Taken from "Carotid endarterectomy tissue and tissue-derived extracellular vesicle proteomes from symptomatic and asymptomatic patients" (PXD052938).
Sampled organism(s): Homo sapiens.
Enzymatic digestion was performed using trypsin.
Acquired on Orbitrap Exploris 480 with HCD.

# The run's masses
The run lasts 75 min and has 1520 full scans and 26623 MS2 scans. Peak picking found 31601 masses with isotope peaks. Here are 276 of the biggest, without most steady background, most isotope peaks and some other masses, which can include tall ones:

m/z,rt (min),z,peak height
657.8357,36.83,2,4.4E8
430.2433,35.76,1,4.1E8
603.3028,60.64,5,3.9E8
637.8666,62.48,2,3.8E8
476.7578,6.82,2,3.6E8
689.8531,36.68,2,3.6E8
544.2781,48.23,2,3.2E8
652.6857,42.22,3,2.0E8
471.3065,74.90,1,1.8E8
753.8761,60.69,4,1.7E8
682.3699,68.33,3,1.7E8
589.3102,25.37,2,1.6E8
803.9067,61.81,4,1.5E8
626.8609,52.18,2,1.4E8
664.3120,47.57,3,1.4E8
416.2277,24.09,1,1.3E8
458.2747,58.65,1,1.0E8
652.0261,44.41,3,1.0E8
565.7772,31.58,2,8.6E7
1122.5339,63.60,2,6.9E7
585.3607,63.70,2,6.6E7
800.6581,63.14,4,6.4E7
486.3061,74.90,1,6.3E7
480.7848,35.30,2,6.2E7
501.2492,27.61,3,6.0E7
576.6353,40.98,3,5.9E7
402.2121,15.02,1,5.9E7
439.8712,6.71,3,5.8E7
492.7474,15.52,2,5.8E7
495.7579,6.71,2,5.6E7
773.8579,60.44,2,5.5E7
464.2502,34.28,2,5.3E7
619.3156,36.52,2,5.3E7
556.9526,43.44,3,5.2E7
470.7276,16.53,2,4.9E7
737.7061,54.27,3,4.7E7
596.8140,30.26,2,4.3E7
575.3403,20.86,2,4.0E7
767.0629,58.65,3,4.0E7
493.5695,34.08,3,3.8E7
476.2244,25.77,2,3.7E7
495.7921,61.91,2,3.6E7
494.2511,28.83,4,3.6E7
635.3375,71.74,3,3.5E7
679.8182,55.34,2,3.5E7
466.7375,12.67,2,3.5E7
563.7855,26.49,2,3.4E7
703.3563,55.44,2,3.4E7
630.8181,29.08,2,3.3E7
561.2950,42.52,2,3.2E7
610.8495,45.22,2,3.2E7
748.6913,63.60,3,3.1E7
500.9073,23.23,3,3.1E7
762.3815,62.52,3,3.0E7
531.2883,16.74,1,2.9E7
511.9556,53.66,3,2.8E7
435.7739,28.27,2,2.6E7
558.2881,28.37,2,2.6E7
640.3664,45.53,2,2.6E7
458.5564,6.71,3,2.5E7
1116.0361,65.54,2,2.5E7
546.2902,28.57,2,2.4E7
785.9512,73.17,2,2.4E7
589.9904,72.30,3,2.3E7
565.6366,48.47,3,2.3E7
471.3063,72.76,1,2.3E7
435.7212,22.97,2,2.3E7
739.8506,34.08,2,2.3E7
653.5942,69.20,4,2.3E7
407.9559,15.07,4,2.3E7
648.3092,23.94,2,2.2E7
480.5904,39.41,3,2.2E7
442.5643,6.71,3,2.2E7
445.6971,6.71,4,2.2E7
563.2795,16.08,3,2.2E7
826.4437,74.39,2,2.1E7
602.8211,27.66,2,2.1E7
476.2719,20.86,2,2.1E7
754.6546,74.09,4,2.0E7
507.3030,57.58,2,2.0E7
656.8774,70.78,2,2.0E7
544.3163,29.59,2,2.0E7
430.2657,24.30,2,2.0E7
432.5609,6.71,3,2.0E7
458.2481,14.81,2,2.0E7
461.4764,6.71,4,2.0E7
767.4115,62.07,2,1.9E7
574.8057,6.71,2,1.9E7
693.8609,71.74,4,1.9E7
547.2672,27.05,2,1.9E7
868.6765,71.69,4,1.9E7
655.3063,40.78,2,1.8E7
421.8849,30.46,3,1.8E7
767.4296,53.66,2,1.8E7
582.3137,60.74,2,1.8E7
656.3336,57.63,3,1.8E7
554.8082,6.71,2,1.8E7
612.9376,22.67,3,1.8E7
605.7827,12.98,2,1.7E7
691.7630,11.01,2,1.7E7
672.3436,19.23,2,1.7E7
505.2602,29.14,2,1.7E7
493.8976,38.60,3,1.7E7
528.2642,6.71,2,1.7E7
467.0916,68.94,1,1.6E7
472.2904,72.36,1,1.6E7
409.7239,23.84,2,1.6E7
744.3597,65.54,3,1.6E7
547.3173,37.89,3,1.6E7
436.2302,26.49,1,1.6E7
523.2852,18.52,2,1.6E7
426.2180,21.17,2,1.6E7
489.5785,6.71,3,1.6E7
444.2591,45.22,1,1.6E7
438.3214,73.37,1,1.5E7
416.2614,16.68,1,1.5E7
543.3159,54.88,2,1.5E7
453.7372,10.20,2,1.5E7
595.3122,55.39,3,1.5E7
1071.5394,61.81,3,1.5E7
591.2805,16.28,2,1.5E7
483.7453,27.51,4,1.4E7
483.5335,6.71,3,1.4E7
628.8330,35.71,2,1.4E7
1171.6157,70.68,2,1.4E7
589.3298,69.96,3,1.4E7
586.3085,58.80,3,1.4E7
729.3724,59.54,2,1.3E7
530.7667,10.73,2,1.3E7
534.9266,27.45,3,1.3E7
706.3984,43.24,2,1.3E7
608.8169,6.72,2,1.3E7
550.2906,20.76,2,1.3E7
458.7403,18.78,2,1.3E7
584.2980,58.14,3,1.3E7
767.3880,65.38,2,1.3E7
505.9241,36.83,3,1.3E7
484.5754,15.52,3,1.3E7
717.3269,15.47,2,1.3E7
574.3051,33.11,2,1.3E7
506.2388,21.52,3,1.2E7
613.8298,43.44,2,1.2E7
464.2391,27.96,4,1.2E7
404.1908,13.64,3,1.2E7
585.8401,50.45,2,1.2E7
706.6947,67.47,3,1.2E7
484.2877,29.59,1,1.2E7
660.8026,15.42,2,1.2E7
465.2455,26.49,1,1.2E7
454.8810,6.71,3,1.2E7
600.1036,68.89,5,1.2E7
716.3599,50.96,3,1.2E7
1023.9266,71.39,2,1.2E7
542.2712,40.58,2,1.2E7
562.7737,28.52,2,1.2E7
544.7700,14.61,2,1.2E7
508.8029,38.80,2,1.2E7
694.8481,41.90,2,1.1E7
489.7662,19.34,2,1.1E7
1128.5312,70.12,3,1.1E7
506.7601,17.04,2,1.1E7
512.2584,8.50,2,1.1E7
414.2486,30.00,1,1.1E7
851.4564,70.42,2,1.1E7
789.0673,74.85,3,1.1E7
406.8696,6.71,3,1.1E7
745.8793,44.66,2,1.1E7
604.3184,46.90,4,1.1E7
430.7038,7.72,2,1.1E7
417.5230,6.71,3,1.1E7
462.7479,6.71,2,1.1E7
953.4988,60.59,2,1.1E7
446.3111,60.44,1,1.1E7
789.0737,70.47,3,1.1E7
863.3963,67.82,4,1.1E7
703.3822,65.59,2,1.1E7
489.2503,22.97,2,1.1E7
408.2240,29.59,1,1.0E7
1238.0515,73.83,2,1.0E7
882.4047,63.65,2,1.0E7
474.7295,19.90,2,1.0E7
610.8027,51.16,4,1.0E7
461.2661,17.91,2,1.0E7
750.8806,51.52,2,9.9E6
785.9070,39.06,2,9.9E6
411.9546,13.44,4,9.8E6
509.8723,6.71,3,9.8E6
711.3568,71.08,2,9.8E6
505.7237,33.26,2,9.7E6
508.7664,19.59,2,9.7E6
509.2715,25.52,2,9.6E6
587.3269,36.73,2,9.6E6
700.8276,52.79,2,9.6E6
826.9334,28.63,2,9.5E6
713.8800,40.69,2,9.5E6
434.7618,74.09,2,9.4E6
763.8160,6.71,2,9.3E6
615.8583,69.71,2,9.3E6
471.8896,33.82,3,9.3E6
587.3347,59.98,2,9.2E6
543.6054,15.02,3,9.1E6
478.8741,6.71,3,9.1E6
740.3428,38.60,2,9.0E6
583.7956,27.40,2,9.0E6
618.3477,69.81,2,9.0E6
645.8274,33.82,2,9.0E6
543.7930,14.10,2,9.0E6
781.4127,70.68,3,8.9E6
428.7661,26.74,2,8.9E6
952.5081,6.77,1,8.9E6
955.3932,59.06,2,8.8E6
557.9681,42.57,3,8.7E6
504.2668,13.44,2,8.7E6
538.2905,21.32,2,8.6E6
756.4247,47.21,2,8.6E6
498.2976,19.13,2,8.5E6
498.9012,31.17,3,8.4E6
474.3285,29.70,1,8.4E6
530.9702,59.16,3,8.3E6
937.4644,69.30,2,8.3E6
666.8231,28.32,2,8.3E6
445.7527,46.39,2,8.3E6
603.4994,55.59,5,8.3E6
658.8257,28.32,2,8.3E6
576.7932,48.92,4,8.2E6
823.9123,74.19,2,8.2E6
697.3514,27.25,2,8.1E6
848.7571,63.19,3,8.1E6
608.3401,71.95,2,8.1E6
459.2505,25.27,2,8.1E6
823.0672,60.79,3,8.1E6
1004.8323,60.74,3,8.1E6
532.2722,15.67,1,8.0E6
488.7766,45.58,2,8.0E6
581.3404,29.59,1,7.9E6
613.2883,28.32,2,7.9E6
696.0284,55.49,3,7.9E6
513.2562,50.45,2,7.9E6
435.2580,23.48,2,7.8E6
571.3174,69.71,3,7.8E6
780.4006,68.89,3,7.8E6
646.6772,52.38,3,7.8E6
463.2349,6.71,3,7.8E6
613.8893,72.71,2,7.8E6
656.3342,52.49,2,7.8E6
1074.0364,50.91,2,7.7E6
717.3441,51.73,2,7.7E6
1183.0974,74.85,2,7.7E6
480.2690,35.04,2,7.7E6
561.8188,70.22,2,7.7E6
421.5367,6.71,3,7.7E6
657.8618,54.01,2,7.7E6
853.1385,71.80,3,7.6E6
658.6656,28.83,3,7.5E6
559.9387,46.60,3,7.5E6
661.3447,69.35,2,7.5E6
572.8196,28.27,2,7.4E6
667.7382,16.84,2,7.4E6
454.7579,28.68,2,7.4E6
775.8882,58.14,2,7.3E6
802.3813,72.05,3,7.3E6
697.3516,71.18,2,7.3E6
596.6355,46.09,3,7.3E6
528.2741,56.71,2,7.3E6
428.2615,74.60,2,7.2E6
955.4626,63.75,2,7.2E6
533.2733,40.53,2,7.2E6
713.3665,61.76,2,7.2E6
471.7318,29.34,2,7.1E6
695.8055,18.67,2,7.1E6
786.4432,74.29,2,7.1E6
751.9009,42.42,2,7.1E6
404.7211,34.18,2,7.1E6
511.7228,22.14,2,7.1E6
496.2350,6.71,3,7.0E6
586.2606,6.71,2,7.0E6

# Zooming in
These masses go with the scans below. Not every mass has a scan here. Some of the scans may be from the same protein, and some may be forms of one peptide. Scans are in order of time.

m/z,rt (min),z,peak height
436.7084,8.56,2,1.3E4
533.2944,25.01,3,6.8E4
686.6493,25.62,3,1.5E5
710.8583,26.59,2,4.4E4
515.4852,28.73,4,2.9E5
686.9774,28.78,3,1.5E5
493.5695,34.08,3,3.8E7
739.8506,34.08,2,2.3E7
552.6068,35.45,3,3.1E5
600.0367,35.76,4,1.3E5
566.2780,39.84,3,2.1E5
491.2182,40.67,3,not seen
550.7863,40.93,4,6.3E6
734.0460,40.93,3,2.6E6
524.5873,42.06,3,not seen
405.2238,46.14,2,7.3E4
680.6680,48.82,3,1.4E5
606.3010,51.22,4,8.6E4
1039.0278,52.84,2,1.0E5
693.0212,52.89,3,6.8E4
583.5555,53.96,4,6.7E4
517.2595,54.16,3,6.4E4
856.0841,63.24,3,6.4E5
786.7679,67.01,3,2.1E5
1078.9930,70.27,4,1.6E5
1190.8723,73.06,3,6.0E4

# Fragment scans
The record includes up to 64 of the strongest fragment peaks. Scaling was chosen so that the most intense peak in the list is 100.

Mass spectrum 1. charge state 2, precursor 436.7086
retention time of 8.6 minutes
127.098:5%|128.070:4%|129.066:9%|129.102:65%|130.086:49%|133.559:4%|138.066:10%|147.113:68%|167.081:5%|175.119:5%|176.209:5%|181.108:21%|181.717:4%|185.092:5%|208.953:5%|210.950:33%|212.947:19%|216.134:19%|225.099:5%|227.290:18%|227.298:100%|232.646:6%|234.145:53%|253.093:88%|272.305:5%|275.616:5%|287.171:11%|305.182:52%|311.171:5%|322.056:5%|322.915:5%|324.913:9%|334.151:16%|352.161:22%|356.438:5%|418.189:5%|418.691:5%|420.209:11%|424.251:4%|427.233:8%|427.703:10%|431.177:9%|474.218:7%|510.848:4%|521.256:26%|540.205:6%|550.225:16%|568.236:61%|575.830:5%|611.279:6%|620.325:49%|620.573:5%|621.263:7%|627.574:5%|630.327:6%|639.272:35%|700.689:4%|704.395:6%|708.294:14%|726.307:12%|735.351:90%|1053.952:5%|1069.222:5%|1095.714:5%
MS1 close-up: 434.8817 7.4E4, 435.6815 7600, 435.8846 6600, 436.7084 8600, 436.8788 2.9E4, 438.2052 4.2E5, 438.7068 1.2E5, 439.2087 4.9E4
Assigned peaks: y1 +K 147.113; y2 +S 234.145; y3 +A 305.182; y4 +D 420.209; y5 +T 521.256; y6 +V 620.325; y7 +D 735.351; b2 +HD 253.093; b3 +V 352.161; b5 +TD 568.236; b6 +A 639.272; b7 +S 726.307; y1-H2O 129.102; y1-NH3 130.086; y2-H2O 216.134; y3-H2O 287.171; b3-H2O 334.151; b5-H2O 550.225; b5-H2O++ 275.616; b6-H2O 621.263; b7-H2O 708.294; a2 225.099; a6 611.279; p-H2O++ 427.703; internal DVTD 431.177
Candidate: HDVTDASK (firm, 99%)
From: Filamin-A (FLNA, P21333)

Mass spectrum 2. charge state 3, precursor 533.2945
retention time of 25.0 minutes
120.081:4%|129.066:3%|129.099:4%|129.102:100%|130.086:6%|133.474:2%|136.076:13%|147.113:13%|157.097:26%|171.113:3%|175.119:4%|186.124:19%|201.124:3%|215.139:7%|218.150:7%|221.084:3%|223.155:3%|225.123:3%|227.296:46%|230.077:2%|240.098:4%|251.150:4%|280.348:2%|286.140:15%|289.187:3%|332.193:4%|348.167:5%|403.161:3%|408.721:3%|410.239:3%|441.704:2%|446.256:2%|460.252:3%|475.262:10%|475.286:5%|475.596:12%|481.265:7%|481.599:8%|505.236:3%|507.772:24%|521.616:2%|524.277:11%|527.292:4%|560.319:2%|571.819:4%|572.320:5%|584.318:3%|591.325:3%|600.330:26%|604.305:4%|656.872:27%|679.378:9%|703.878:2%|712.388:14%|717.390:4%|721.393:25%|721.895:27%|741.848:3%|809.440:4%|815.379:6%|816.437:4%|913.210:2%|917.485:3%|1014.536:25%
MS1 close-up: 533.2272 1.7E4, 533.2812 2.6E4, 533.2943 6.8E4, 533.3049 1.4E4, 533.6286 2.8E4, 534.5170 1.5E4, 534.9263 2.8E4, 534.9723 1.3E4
Assigned peaks: y1 +K 147.113; y2 +A 218.150; y3 +N 332.193; y6 +FTV 679.378; y7 +H 816.437; y7++ 408.721; y8 +T 917.485; y9 +P 1014.536; y9++ 507.772; y10++ +K 571.819; y11++ +G 600.330; y12++ +L 656.872; y13++ +E 721.393; y13+++ 481.265; b2 +GV 157.097; b3 +E 286.140; b9++ 460.252; y1-NH3 130.086; y2-NH3 201.124; y11-H2O++ 591.325; y13-H2O++ 712.388; a2 129.102; p-H2O+++ 527.292; internal LG 171.113; internal GK 186.124; immonium F 120.081; y13+++ 13C 481.599; y10++ 13C 572.320; y13++ 13C 721.895
Candidate: GVELGKPTHFTVNAK (firm, 99%)
From: Filamin-A (FLNA, P21333)

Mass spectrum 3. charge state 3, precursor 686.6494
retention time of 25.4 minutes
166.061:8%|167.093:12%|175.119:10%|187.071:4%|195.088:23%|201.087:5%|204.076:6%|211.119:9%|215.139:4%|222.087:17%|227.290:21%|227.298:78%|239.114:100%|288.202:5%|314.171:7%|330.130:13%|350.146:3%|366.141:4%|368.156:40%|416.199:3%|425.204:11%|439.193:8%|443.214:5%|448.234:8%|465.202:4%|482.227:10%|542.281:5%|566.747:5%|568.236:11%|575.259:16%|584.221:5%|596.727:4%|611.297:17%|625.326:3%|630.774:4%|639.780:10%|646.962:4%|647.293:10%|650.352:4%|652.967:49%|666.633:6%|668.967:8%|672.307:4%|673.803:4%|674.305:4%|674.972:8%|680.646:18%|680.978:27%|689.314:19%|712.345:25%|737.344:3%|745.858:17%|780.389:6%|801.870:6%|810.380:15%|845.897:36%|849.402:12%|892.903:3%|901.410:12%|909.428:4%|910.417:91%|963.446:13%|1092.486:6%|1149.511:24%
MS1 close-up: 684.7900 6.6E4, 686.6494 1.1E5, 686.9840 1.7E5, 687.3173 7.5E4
Assigned peaks: y1 +R 175.119; y2 +I 288.202; y3 +C[Carbamidomethyl] 448.234; y4 +Y 611.297; y5 +T 712.345; y6 +H 849.402; y6++ 425.204; y7 +N 963.446; y7++ 482.227; y8 +E 1092.486; y9 +G 1149.511; y9++ 575.259; y10++ +E 639.780; y11++ +V 689.314; y12++ +I 745.858; y13++ +E 810.380; y14++ +A 845.897; y15++ +E 910.417; y16+++ +H 652.967; b2 +TH 239.114; b3 +E 368.156; b4 +A 439.193; b5 +E 568.236; b7 +IV 780.389; b8 +E 909.428; b12++ 673.803; y6-H2O++ 416.199; y9-NH3++ 566.747; y10-H2O++ 630.774; y12-NH3++ 737.344; y13-NH3++ 801.870; y15-H2O++ 901.410; b3-H2O 350.146; a2 211.119; p-H2O+++ 680.646; p-NH3+++ 680.978; internal EG 187.071; internal EA 201.087; internal AEI 314.171; internal EAE 330.130; internal EAEI 443.214; b12++ 13C 674.305
Candidate: THEAEIVEGENHTYC[Carbamidomethyl]IR (firm, 99%)
From: Filamin-A (FLNA, P21333)

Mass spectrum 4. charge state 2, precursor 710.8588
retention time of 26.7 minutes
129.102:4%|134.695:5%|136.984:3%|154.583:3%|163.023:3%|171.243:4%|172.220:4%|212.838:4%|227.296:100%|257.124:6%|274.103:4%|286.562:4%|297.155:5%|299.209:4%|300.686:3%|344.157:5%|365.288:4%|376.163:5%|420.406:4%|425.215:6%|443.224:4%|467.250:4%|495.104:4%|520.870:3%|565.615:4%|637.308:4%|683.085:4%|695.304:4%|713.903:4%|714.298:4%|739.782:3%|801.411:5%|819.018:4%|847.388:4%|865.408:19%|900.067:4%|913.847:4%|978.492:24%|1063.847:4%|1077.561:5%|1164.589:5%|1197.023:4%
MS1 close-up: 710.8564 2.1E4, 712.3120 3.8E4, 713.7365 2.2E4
Assigned peaks: y6 695.304; y8 +GL 865.408; y9 +I 978.492; y10 +V 1077.561; y11 +S 1164.589; b3 +AGQ 257.124; b4 +S 344.157; b5 +V 443.224; y1-H2O 129.102; y8-CH4SO 801.411; b5-H2O 425.215; internal GTN[Deamidated] 274.103
Candidate: AGQSVIGLQM[Oxidation]GTN[Deamidated]K (tentative, 55%) or AGQSVIGLQ[Deamidated]M[Oxidation]GTNK (speculative, 30%)
The doubt is over which residue is modified.
From: Calponin-3 (CNN3, Q15417)

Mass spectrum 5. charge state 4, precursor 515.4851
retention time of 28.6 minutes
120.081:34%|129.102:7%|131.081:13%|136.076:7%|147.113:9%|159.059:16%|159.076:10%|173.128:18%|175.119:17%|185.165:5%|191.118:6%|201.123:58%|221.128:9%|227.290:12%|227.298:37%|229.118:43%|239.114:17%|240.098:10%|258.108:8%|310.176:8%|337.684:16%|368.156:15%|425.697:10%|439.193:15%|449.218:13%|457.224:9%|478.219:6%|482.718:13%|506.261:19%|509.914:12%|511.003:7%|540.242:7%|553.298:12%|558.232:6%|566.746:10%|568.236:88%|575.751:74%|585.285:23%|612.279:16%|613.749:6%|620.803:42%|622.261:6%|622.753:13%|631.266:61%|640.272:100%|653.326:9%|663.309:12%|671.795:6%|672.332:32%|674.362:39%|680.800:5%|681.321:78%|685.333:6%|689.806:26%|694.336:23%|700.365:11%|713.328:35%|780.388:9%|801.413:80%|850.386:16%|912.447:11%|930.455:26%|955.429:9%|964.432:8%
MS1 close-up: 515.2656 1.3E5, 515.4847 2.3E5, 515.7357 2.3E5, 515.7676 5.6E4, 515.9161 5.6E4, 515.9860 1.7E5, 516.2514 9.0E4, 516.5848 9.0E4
Assigned peaks: none made
Candidate: unassigned

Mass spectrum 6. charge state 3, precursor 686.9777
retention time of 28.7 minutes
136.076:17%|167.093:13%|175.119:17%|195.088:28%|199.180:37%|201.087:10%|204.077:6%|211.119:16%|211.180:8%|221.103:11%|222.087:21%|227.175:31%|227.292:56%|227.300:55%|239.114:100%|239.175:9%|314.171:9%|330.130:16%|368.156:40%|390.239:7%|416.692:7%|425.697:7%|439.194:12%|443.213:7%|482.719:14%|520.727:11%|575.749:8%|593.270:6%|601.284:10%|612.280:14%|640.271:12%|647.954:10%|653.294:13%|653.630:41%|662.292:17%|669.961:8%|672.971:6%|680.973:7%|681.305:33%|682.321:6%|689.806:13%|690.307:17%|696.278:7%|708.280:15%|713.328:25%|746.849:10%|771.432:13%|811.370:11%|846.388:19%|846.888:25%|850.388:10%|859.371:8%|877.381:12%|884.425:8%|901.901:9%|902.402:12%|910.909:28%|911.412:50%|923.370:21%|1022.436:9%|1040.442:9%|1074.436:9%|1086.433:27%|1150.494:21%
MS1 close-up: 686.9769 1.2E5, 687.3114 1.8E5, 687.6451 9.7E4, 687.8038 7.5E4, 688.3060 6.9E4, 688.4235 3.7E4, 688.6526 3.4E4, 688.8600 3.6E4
Assigned peaks: none made
Candidate: no reliable match

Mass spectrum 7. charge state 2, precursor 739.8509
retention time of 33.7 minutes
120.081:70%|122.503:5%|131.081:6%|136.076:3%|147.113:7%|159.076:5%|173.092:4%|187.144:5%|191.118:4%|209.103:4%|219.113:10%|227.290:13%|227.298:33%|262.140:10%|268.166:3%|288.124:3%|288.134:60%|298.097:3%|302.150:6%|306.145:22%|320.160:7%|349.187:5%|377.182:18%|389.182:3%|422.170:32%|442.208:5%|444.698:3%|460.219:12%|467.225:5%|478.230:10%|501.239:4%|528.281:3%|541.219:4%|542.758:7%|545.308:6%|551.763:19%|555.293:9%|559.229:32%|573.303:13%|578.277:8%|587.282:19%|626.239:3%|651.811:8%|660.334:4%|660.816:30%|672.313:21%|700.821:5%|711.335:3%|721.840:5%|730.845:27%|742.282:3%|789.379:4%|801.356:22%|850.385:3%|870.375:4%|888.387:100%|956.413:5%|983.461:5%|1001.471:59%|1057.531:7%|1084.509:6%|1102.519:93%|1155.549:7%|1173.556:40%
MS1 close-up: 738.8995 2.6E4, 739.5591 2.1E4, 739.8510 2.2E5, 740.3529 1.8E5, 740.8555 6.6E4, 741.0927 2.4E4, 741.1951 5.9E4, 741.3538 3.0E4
Assigned peaks: y1 +K 147.113; y2 +D 262.140; y3 +C[Carbamidomethyl] 422.170; y4 +H 559.229; y5 +L 672.313; y6 +E 801.356; y7 +S 888.387; y7++ 444.698; y8 +L 1001.471; y8++ 501.239; y9 +T 1102.519; y9++ 551.763; y10 +A 1173.556; y10++ 587.282; y11++ +F 660.816; y12++ +T 711.335; b2 +GT 159.076; b3 +F 306.145; b4 +A 377.182; b5 +T 478.230; b10 1057.531; y4-H2O 541.219; y7-H2O 870.375; y8-H2O 983.461; y9-H2O 1084.509; y9-H2O++ 542.758; y10-H2O 1155.549; y10-H2O++ 578.277; y11-H2O++ 651.811; b3-H2O 288.134; b5-H2O 460.219; b6-H2O 573.303; b7-H2O 660.334; b8-H2O 789.379; a2 131.081; a4 349.187; p-H2O++ 730.845; internal AT 173.092; internal FA-CO 191.118; internal FA 219.113; internal HC[Carbamidomethyl] 298.097; internal TFA-H2O 302.150; internal TFA 320.160; internal SELH 467.225; immonium F 120.081
Candidate: GTFATLSELHC[Carbamidomethyl]DK (firm, 99%)
From: Hemoglobin subunit beta (HBB, P68871) (or a close relative)

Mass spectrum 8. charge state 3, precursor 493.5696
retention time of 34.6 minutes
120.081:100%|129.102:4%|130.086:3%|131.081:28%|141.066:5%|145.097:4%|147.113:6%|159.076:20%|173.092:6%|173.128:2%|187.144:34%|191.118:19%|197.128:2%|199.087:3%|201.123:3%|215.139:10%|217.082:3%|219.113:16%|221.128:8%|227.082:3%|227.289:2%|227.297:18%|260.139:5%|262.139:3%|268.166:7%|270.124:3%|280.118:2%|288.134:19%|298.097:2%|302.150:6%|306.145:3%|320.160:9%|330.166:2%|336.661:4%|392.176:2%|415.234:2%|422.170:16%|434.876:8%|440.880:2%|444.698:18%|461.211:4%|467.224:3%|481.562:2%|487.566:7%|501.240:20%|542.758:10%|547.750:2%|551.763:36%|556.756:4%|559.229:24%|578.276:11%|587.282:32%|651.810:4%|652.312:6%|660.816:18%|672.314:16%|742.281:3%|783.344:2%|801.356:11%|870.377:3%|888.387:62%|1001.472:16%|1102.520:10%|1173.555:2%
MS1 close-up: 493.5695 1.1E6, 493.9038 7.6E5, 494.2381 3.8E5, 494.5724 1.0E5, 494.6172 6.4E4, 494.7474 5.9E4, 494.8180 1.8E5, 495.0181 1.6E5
The same neutral mass as scan 7, at another charge. Shared peaks include scan 7's y7++, y8, y8++, y9, y9++, y10, y10++ and y11++.
Assigned peaks: y1 +K 147.113; y2 +D 262.139; y3 +C[Carbamidomethyl] 422.170; y4 +H 559.229; y4++ 280.118; y5 +L 672.314; y5++ 336.661; y6 +E 801.356; y7 +S 888.387; y7++ 444.698; y8 +L 1001.472; y8++ 501.240; y9 +T 1102.520; y9++ 551.763; y10 +A 1173.555; y10++ 587.282; y11++ +F 660.816; y11+++ 440.880; b2 +GT 159.076; b3 +F 306.145; y1-H2O 129.102; y1-NH3 130.086; y6-H2O 783.344; y6-H2O++ 392.176; y7-H2O 870.377; y9-H2O++ 542.758; y10-H2O++ 578.276; y11-H2O++ 651.810; b2-H2O 141.066; b3-H2O 288.134; a2 131.081; p-H2O+++ 487.566; internal AT-CO 145.097; internal AT 173.092; internal LS-CO 173.128; internal TL-CO 187.144; internal FA-CO 191.118; internal TL-H2O 197.128; internal LS 201.123; internal TL 215.139; internal SE 217.082; internal FA 219.113; internal HC[Carbamidomethyl] 298.097; internal TFA-H2O 302.150; internal TFA 320.160; internal LSE 330.166; internal SELH 467.224; immonium F 120.081; y11-H2O++ 13C 652.312
Candidate: GTFATLSELHC[Carbamidomethyl]DK (firm, 99%)
From: Hemoglobin subunit beta (HBB, P68871) (or a close relative)

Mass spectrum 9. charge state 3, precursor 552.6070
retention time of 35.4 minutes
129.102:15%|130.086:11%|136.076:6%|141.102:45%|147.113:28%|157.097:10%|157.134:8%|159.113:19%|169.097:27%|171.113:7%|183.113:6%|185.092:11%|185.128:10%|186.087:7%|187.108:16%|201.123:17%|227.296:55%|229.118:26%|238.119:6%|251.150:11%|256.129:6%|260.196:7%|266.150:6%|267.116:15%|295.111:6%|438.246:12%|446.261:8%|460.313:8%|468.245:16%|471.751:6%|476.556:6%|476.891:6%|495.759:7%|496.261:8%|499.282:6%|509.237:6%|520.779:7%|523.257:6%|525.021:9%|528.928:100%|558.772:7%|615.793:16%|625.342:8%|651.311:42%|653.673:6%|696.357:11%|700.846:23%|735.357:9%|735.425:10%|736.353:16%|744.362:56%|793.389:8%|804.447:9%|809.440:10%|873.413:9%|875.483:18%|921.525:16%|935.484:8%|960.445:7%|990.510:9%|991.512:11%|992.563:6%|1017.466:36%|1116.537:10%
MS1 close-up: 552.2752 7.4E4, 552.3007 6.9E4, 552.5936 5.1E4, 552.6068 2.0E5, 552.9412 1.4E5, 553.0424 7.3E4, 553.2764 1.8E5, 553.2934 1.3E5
Assigned peaks: none made
Candidate: unidentified

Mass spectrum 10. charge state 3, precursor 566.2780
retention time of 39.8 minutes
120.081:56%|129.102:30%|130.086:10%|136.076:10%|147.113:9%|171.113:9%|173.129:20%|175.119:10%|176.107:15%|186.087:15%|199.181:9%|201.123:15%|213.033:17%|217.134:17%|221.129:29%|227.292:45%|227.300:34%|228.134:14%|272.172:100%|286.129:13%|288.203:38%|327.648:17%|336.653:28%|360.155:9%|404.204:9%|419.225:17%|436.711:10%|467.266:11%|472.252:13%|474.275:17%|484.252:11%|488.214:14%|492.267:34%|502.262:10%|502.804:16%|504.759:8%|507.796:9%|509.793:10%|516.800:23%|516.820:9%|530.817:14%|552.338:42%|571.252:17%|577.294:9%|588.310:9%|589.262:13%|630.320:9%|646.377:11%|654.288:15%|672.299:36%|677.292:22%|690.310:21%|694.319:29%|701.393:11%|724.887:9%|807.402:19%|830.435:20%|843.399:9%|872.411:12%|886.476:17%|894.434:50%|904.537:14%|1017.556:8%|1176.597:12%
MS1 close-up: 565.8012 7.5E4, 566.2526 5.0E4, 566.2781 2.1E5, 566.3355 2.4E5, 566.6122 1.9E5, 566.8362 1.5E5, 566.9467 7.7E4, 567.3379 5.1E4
Assigned peaks: y1 +K 147.113; y4 +GTN 419.225; y6 +QM[Oxidation] 694.319; y7 +L 807.402; y7++ 404.204; y8 +S 894.434; b3 +PFD 360.155; b4 +Q 488.214; b5 +T 589.262; b6 +T 690.310; y1-H2O 129.102; y1-NH3 130.086; y5-CH4SO 502.262; y6-CH4SO 630.320; y6-NH3 677.292; y8-CH4SO 830.435; b5-H2O 571.252; b6-H2O 672.299; b8-H2O 872.411; a2 217.134; immonium F 120.081
Candidate: PFDQTTISLQM[Oxidation]GTNK (firm, 99%)
From: Calponin-3 (CNN3, Q15417)

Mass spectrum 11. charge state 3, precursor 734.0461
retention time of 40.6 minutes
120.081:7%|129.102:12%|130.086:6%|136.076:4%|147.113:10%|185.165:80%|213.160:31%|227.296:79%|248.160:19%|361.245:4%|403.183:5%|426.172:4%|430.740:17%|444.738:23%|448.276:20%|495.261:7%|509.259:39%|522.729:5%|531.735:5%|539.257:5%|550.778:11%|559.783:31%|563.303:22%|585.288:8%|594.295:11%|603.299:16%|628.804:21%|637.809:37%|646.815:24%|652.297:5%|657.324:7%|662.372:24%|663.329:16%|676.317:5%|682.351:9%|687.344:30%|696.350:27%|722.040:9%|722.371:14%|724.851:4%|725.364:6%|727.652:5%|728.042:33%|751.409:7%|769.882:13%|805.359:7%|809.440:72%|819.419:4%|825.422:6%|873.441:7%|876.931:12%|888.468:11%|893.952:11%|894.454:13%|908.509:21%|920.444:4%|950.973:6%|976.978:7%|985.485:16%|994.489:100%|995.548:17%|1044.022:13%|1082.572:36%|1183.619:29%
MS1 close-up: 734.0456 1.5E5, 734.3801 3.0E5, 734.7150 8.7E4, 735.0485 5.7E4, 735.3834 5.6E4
Assigned peaks: y1 +K 147.113; y2 +T 248.160; y3 +L 361.245; y4 +S 448.276; y5 +D 563.303; y6 +V 662.372; y7 +F 809.440; y8 +V 908.509; y9 +S 995.548; y10 +S 1082.572; y11 +T 1183.619; y13++ +HE 725.364; y15++ +SL 825.422; y16++ +H 893.952; y17++ +N 950.973; y18++ +S 994.489; y18+++ 663.329; y19++ +V 1044.022; b2 +LV 213.160; b7 751.409; b8 +H 888.468; b8++ 444.738; b9++ +E 509.259; b10++ +T 559.783; b11++ +S 603.299; b12++ +S 646.815; b13++ +V 696.350; b14++ +F 769.882; b15++ +V 819.419; b16++ +D 876.931; b17++ +S 920.444; y1-H2O 129.102; y1-NH3 130.086; y18-H2O++ 985.485; b10-H2O++ 550.778; b11-H2O++ 594.295; b12-H2O++ 637.809; b13-H2O++ 687.344; a2 185.165; p-H2O+++ 728.042; internal SNHS 426.172; immonium F 120.081; y16++ 13C 894.454
Candidate: LVSNHSLHETSSVFVDSLTK (firm, 99%)
From: Filamin-A (FLNA, P21333)

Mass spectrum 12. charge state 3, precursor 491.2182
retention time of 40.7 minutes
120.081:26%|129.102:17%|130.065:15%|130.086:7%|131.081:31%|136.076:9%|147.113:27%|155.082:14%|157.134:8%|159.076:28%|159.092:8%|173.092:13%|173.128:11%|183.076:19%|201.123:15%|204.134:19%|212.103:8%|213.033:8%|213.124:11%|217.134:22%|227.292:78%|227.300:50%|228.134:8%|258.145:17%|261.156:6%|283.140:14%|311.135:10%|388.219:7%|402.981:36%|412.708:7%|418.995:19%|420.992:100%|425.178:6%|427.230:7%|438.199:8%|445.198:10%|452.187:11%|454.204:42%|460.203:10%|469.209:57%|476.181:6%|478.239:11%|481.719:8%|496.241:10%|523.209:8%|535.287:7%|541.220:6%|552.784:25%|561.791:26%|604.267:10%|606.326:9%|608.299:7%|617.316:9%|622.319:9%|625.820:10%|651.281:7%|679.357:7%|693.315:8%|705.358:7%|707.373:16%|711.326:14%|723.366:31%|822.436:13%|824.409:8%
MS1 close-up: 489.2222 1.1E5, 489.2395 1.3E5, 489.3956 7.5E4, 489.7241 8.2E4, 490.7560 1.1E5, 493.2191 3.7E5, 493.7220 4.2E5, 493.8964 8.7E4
Assigned peaks: none made
Candidate: no peptide assigned

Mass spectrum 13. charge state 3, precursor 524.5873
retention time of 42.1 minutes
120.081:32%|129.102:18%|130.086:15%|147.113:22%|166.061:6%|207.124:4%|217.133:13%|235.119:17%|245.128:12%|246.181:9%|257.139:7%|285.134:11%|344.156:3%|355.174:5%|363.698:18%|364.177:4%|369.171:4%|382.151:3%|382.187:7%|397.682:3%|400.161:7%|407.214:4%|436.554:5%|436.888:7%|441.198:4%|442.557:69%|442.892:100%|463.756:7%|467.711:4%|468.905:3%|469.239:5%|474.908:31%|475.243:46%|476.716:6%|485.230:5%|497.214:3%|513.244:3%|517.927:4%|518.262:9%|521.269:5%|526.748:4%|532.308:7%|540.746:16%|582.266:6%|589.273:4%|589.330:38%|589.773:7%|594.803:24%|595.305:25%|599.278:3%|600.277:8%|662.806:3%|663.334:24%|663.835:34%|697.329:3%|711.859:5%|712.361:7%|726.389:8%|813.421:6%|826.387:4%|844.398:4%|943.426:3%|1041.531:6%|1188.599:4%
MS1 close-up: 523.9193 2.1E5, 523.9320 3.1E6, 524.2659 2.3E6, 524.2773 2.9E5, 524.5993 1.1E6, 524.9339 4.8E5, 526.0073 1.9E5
Assigned peaks: none made
Candidate: no reliable match

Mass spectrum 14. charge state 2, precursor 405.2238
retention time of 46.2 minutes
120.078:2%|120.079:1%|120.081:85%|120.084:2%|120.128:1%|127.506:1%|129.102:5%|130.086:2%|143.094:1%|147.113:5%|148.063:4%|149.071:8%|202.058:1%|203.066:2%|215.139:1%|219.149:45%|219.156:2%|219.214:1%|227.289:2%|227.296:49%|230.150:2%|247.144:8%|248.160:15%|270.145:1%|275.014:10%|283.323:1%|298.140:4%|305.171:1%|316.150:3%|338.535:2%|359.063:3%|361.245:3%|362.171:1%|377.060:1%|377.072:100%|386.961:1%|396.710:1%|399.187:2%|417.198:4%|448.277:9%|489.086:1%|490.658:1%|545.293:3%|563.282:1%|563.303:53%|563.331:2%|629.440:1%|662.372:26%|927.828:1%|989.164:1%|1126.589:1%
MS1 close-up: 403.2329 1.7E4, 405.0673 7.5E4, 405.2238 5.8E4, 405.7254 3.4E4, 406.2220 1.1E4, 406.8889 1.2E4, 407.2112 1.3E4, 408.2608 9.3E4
Against scan 11, the neutral mass is about 1390.68 Da lighter. The peaks in common include scan 11's y1, y2, y3, y4, y5 and y6.
Assigned peaks: y1 +K 147.113; y2 +T 248.160; y3 +L 361.245; y4 +S 448.277; y5 +D 563.303; y6 +V 662.372; b2 +FV 247.144; b3 +D 362.171; y1-H2O 129.102; y1-NH3 130.086; y2-H2O 230.150; y5-H2O 545.293; a2 219.149; p-NH3++ 396.710; internal DS 203.066; internal LT 215.139; internal DSL-H2O 298.140; internal DSL 316.150; internal DSLT 417.198; immonium F 120.081
Candidate: FVDSLTK (firm, 99%)
From: Filamin-A (FLNA, P21333)

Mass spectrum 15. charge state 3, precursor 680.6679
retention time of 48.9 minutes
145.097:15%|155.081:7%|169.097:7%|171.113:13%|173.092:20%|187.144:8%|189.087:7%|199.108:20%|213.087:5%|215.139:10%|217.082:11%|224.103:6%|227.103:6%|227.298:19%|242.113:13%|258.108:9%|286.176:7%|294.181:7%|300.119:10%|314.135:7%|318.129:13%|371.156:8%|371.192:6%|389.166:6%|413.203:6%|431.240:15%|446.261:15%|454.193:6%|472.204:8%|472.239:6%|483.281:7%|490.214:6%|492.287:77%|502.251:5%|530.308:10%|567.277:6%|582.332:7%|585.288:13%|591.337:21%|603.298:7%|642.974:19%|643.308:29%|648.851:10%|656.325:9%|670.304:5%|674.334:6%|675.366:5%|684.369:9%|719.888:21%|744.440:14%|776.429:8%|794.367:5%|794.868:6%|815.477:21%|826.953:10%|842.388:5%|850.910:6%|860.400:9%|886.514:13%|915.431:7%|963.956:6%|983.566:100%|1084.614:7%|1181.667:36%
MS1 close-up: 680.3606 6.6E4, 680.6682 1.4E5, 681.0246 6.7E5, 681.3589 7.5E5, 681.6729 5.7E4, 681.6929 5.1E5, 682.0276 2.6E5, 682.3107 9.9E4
Assigned peaks: y7 675.366; y15++ 794.367; y16++ +I 850.910; y17++ +E 915.431; y18++ +P 963.956; y18+++ 642.974; y4-NH3 371.192; y16-NH3++ 842.388; y18+++ 13C 643.308; y15++ 13C 794.868
Candidate: IPEISIQDM[Oxidation]TAQVTSPSGK plus a sodium ion in place of a proton (+21.982 Da), site not determined (tentative, 40%)
From: Filamin-A (FLNA, P21333), if the peptide is right

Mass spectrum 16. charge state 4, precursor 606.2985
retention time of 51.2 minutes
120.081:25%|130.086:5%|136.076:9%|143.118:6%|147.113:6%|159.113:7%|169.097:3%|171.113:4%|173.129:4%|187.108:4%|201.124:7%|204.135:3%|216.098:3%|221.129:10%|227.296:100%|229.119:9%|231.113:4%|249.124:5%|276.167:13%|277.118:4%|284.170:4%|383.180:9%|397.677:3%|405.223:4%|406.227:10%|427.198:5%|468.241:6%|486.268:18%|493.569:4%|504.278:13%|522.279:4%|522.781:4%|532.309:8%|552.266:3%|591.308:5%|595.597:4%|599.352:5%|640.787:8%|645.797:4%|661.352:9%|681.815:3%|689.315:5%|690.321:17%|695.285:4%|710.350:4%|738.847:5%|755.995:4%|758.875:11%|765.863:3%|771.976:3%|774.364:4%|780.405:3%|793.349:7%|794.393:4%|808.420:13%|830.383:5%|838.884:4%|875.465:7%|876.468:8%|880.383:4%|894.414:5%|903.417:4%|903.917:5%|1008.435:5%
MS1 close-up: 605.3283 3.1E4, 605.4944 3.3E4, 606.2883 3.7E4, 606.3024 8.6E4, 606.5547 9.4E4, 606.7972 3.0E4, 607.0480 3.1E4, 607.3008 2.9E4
Assigned peaks: y2 +TR 276.167; y4 +ID[Dehydrated] 486.268; y5 +I 599.352; y7 +EF 875.465; y9++ +PA 522.279; b2 +VS 187.108; b11++ 552.266; b13++ +FE 690.321; b14++ +P 738.847; b15++ +A 774.364; b16++ +E 838.884; b2-H2O 169.097; b17-H2O++ 903.417; a2 159.113; immonium F 120.081; y9++ 13C 522.781; y7 13C 876.468; b17-H2O++ 13C 903.917
Candidate: VSGQGLHEGHTFEPAEFIID[Dehydrated]TR (speculative, 35%)
From: Filamin-A (FLNA, P21333), if the peptide is right

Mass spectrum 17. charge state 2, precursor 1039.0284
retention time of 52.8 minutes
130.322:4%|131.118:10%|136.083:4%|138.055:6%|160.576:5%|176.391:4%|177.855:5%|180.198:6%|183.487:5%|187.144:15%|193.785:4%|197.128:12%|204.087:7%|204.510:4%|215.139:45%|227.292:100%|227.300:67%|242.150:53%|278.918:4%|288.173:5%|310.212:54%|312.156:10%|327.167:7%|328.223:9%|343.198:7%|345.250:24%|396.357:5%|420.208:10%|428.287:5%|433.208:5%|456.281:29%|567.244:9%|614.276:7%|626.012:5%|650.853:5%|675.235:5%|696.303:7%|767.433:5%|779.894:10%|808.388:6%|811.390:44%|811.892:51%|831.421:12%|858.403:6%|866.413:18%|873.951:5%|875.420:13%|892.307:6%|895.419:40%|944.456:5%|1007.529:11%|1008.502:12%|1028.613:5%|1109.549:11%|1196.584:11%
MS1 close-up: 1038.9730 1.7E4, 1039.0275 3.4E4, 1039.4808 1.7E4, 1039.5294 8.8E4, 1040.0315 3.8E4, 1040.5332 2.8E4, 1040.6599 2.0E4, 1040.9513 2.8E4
Assigned peaks: y4 420.208; y5 +M[Oxidation] 567.244; y7 +LQ 808.388; y8 +S 895.419; y9 +I 1008.502; y10 +T 1109.549; y11 +S 1196.584; y15++ 811.390; y16++ +Q 875.420; b2 +LT 215.139; b3 +L 328.223; b4 +Q 456.281; b7 +PVD 767.433; y8-CH4SO 831.421; y16-H2O++ 866.413; b2-H2O 197.128; b3-H2O 310.212; a2 187.144; a4 428.287; internal LQ 242.150; internal PVD 312.156; internal TLQ 343.198; internal PVDNST 614.276; y15++ 13C 811.892
Candidate: LTLQPVDNSTISLQM[Oxidation]GTN[Deamidated]K (good, 95%)
From: Calponin-3 (CNN3, Q15417)

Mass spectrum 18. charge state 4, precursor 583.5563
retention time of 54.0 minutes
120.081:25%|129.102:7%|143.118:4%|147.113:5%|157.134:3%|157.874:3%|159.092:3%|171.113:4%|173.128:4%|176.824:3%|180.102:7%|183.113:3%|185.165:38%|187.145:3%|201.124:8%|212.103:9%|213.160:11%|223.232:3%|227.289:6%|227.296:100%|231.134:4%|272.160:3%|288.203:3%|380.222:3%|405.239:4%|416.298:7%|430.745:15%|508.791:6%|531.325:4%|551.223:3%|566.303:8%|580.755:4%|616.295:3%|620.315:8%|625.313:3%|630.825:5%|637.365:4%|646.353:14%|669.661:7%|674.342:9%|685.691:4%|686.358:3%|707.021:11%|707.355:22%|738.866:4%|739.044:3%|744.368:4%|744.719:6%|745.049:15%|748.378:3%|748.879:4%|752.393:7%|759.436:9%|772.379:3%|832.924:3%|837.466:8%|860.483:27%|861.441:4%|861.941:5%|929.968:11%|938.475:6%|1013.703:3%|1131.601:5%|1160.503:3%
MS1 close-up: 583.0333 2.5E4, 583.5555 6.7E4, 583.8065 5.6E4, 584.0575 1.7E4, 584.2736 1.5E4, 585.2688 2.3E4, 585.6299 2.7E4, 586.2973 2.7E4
Assigned peaks: y1 +K 147.113; y3 +IR 416.298; y4 +D 531.325; y5 +D 646.353; y6 +L 759.436; y6++ 380.222; y7 +T 860.483; y7++ 430.745; y9++ +GV 508.791; y10 +D 1131.601; y10++ 566.303; y11++ +E 630.825; y12++ +S 674.342; y15++ +GLF 832.924; y16++ +G 861.441; y17++ +H 929.968; y17+++ 620.315; y19+++ +IM[Oxidation] 707.021; y20+++ +L 744.719; b2 +VL 213.160; b8 837.466; y1-H2O 129.102; y13-H2O++ 738.866; a2 185.165; internal GL-CO 143.118; internal GL 171.113; internal VT-CO 173.128; internal VT-H2O 183.113; internal VT 201.124; immonium F 120.081; y19+++ 13C 707.355; y20+++ 13C 745.049; y16++ 13C 861.941
Candidate: VLIM[Oxidation]HGGLFSEDGVTLDDIRK (firm, 99%)
From: Serine/threonine-protein phosphatase 5 (PPP5C, P53041)

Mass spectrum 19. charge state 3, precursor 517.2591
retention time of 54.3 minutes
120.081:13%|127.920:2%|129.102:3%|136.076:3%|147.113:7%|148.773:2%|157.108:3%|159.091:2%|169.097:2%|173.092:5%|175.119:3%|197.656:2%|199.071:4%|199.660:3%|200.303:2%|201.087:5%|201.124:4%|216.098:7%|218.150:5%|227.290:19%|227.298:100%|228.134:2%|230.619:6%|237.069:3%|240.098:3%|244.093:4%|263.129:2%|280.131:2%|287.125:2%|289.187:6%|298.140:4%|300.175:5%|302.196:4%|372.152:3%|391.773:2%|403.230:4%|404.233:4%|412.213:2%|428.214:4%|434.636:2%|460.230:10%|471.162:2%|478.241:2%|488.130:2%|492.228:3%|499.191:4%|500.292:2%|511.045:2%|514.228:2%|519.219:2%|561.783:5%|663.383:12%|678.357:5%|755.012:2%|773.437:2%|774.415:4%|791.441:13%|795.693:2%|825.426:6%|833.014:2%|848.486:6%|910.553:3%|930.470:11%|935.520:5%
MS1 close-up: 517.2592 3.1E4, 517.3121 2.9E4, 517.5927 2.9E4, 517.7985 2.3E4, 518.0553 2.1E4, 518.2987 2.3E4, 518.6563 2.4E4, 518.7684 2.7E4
Assigned peaks: y1 +R 175.119; y3 +W[Oxidation]T 478.241; y5 +SI 678.357; y6 +F 825.426; y9++ +PAE 561.783; b2 +AE 201.087; b5 +AGV 428.214; y1-H2O 157.108; y3-H2O 460.230; y3-H2O++ 230.619; a2 173.092; immonium F 120.081; immonium W 159.091
Candidate: AEAGVPAEFSIW[Oxidation]TR (tentative, 40%)
From: Filamin-A (FLNA, P21333), if the peptide is right

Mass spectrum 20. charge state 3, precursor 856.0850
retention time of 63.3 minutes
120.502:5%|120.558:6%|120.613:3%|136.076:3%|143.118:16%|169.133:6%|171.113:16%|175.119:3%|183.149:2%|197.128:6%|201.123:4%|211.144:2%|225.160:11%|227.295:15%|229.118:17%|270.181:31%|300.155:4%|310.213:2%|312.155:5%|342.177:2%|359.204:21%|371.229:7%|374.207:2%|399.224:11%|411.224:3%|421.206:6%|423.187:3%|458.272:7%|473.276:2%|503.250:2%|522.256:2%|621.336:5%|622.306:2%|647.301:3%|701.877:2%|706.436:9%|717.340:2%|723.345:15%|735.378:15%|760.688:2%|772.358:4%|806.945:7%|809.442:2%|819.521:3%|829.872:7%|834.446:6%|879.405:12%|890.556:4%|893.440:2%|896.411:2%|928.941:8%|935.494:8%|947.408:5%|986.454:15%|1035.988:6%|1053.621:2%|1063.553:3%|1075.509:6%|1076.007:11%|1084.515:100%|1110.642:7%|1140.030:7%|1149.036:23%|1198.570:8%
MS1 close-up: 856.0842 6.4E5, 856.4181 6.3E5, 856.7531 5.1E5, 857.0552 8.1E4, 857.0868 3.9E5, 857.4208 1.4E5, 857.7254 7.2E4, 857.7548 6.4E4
Assigned peaks: y1 +R 175.119; y3 +PS 359.204; y4 +V 458.272; y5 +Y 621.336; y6 +N 735.378; y7 +V 834.446; y8 +T 935.494; y9 +Q 1063.553; y14++ 772.358; y15++ +D 829.872; y16++ +V 879.405; y17++ +V 928.941; y18++ +D 986.454; y19++ +V 1035.988; y20++ +P 1084.515; y21++ +E 1149.036; y22++ +V 1198.570; b2 +GL 171.113; b3 +V 270.181; b4 +E 399.224; b8 809.442; y3-NH3 342.177; y20-H2O++ 1075.509; y20-NH3++ 1076.007; y21-H2O++ 1140.030; a2 143.118; a4 371.229; internal PV-CO 169.133; internal PV 197.128; internal TV 201.123; internal VE 229.118; internal PVD 312.155; internal PVDV 411.224; immonium Y 136.076
Candidate: GLVEPVDVVDNADGTQTVNYVPSR + a sodium ion in place of a proton (+21.982 Da) (site open) (good, 90%)
From: Filamin-A (FLNA, P21333)

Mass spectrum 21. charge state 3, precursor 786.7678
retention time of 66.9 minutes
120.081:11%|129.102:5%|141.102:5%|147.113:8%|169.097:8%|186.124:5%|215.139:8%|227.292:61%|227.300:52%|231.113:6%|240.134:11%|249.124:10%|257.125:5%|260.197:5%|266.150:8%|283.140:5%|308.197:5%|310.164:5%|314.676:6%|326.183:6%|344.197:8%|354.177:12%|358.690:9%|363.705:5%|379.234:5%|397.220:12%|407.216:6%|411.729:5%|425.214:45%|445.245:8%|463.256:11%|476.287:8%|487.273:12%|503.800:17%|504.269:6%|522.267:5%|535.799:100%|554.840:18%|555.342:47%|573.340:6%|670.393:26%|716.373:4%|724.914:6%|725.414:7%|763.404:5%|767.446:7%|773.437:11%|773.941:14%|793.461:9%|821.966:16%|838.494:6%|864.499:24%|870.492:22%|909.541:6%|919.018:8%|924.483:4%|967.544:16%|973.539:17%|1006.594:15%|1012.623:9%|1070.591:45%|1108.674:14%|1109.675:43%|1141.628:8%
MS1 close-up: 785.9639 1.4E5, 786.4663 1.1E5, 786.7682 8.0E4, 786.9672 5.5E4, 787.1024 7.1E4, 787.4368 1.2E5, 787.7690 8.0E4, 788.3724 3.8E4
Assigned peaks: y1 +K 147.113; y2 +L 260.197; y6 763.404; y8 +PL 973.539; y8++ 487.273; y9 +P 1070.591; y9++ 535.799; y10 +A 1141.628; y13++ +PPL 724.914; y14++ +P 773.437; y15++ +P 821.966; y16++ +P 870.492; y17++ +P 919.018; y18++ +P 967.544; b4 283.140; b5 +A 354.177; b6 +A 425.214; b7 +P 522.267; b9 +PP 716.373; y1-H2O 129.102; y8-CH4SO 909.541; y9-CH4SO 1006.594; y9-CH4SO++ 503.800; y16-CH4SO++ 838.494; a5 326.183; a6 397.220; internal APA 240.134; internal APP 266.150; internal PPL 308.197; internal PPLA 379.234; internal PPPLA 476.287; internal PPPPLA 573.340; y13++ 13C 725.414; y14++ 13C 773.941
Candidate: GGAPAAPPPPPPPLAPPLIM[Oxidation]ENLK (firm, 99%)
From: Leiomodin-1 (LMOD1, P29536)

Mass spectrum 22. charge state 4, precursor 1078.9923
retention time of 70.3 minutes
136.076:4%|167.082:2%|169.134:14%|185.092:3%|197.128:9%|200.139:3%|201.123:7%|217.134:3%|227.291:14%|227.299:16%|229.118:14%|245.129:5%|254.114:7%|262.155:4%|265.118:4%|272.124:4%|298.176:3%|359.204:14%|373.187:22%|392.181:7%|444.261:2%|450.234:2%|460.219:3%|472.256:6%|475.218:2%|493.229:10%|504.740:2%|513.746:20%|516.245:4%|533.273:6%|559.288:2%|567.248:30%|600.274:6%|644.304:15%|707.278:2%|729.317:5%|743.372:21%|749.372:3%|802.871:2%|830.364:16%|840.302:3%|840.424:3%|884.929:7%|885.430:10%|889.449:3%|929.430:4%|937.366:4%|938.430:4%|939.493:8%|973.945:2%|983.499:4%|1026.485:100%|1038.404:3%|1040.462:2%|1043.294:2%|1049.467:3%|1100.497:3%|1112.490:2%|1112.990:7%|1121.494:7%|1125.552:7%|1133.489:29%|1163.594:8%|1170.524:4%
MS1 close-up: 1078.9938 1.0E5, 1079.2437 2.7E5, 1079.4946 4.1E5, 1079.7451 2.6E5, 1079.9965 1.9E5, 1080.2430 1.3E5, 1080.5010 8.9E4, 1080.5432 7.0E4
Assigned peaks: none made
Candidate: not identified

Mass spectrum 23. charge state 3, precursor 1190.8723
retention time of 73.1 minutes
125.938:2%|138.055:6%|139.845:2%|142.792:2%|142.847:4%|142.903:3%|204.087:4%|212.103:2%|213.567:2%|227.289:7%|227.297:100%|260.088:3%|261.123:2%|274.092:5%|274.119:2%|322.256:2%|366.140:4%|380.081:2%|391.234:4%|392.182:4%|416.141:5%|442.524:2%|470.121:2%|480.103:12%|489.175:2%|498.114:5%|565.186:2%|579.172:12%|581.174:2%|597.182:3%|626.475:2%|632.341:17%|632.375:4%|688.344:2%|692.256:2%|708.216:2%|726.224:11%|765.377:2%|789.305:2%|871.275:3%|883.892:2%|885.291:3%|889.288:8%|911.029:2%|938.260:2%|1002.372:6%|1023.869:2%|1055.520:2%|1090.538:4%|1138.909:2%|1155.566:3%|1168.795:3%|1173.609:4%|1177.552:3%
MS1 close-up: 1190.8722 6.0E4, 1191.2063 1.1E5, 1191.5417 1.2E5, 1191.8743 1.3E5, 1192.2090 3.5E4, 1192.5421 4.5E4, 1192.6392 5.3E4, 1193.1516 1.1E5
Assigned peaks: y3 +PFK 391.234; y6 +PGS 632.341; y21++ 1090.538; b3 +DGS 260.088; b5 +C[Trioxidation]S 498.114; b6 +V 597.182; b7 +E 726.224; b8 +Y 889.288; b9 +I 1002.372; b5-H2O 480.103; b6-H2O 579.172; b7-H2O 708.216; b8-H2O 871.275; a5 470.121; internal VEY 392.182
Candidate: DGSC[Trioxidation]SVEYIPYEAGTYSLNVTYGGHQVPGSPFK (tentative, 40%)
From: Filamin-A (FLNA, P21333), if the peptide is right

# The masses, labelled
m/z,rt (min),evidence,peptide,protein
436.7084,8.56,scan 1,HDVTDASK,FLNA
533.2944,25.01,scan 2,GVELGKPTHFTVNAK,FLNA
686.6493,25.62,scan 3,THEAEIVEGENHTYC[Carbamidomethyl]IR,FLNA
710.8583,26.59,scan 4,AGQSVIGLQM[Oxidation]GTN[Deamidated]K (site uncertain),CNN3
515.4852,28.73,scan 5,no label,-
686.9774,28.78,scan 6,no label,-
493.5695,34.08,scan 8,GTFATLSELHC[Carbamidomethyl]DK,HBB (or a close relative)
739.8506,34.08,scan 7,GTFATLSELHC[Carbamidomethyl]DK,HBB (or a close relative)
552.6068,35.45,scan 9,no label,-
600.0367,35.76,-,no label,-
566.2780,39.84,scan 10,PFDQTTISLQM[Oxidation]GTNK,CNN3
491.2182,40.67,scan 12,no label,-
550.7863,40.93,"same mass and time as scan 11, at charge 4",LVSNHSLHETSSVFVDSLTK,FLNA
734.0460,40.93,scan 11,LVSNHSLHETSSVFVDSLTK,FLNA
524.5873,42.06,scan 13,no label,-
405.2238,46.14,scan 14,FVDSLTK,FLNA
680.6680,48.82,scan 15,"IPEISIQDM[Oxidation]TAQVTSPSGK and a sodium ion in place of a proton (+21.982 Da), position not fixed by the fragments (only a guess)","FLNA, if the peptide is right"
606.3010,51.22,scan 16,VSGQGLHEGHTFEPAEFIID[Dehydrated]TR (only a guess),"FLNA, if the peptide is right"
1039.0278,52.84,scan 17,LTLQPVDNSTISLQM[Oxidation]GTN[Deamidated]K,CNN3
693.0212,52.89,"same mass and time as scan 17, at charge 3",LTLQPVDNSTISLQM[Oxidation]GTN[Deamidated]K,CNN3
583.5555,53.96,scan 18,VLIM[Oxidation]HGGLFSEDGVTLDDIRK,PPP5C
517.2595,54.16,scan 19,AEAGVPAEFSIW[Oxidation]TR (only a guess),"FLNA, if the peptide is right"
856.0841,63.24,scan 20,GLVEPVDVVDNADGTQTVNYVPSR + a sodium ion in place of a proton (+21.982 Da) (site open),FLNA
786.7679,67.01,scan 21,GGAPAAPPPPPPPLAPPLIM[Oxidation]ENLK,LMOD1
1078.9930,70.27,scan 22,no label,-
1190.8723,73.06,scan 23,DGSC[Trioxidation]SVEYIPYEAGTYSLNVTYGGHQVPGSPFK (only a guess),"FLNA, if the peptide is right"

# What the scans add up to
- Scans 1, 2, 3, 11, 14 and 20: 6 peptides of Filamin-A (FLNA, P21333). These scans cover residues 886-900, 1443-1450, 1492-1515, 2185-2201 and 2521-2540 of its 2647 residues. Scans 15, 16, 19 and 23 may belong here too.
- Scans 4, 10 and 17: 3 peptides of Calponin-3 (CNN3, Q15417). These scans cover residues 159-172, 198-212 and 233-251 of its 329 residues.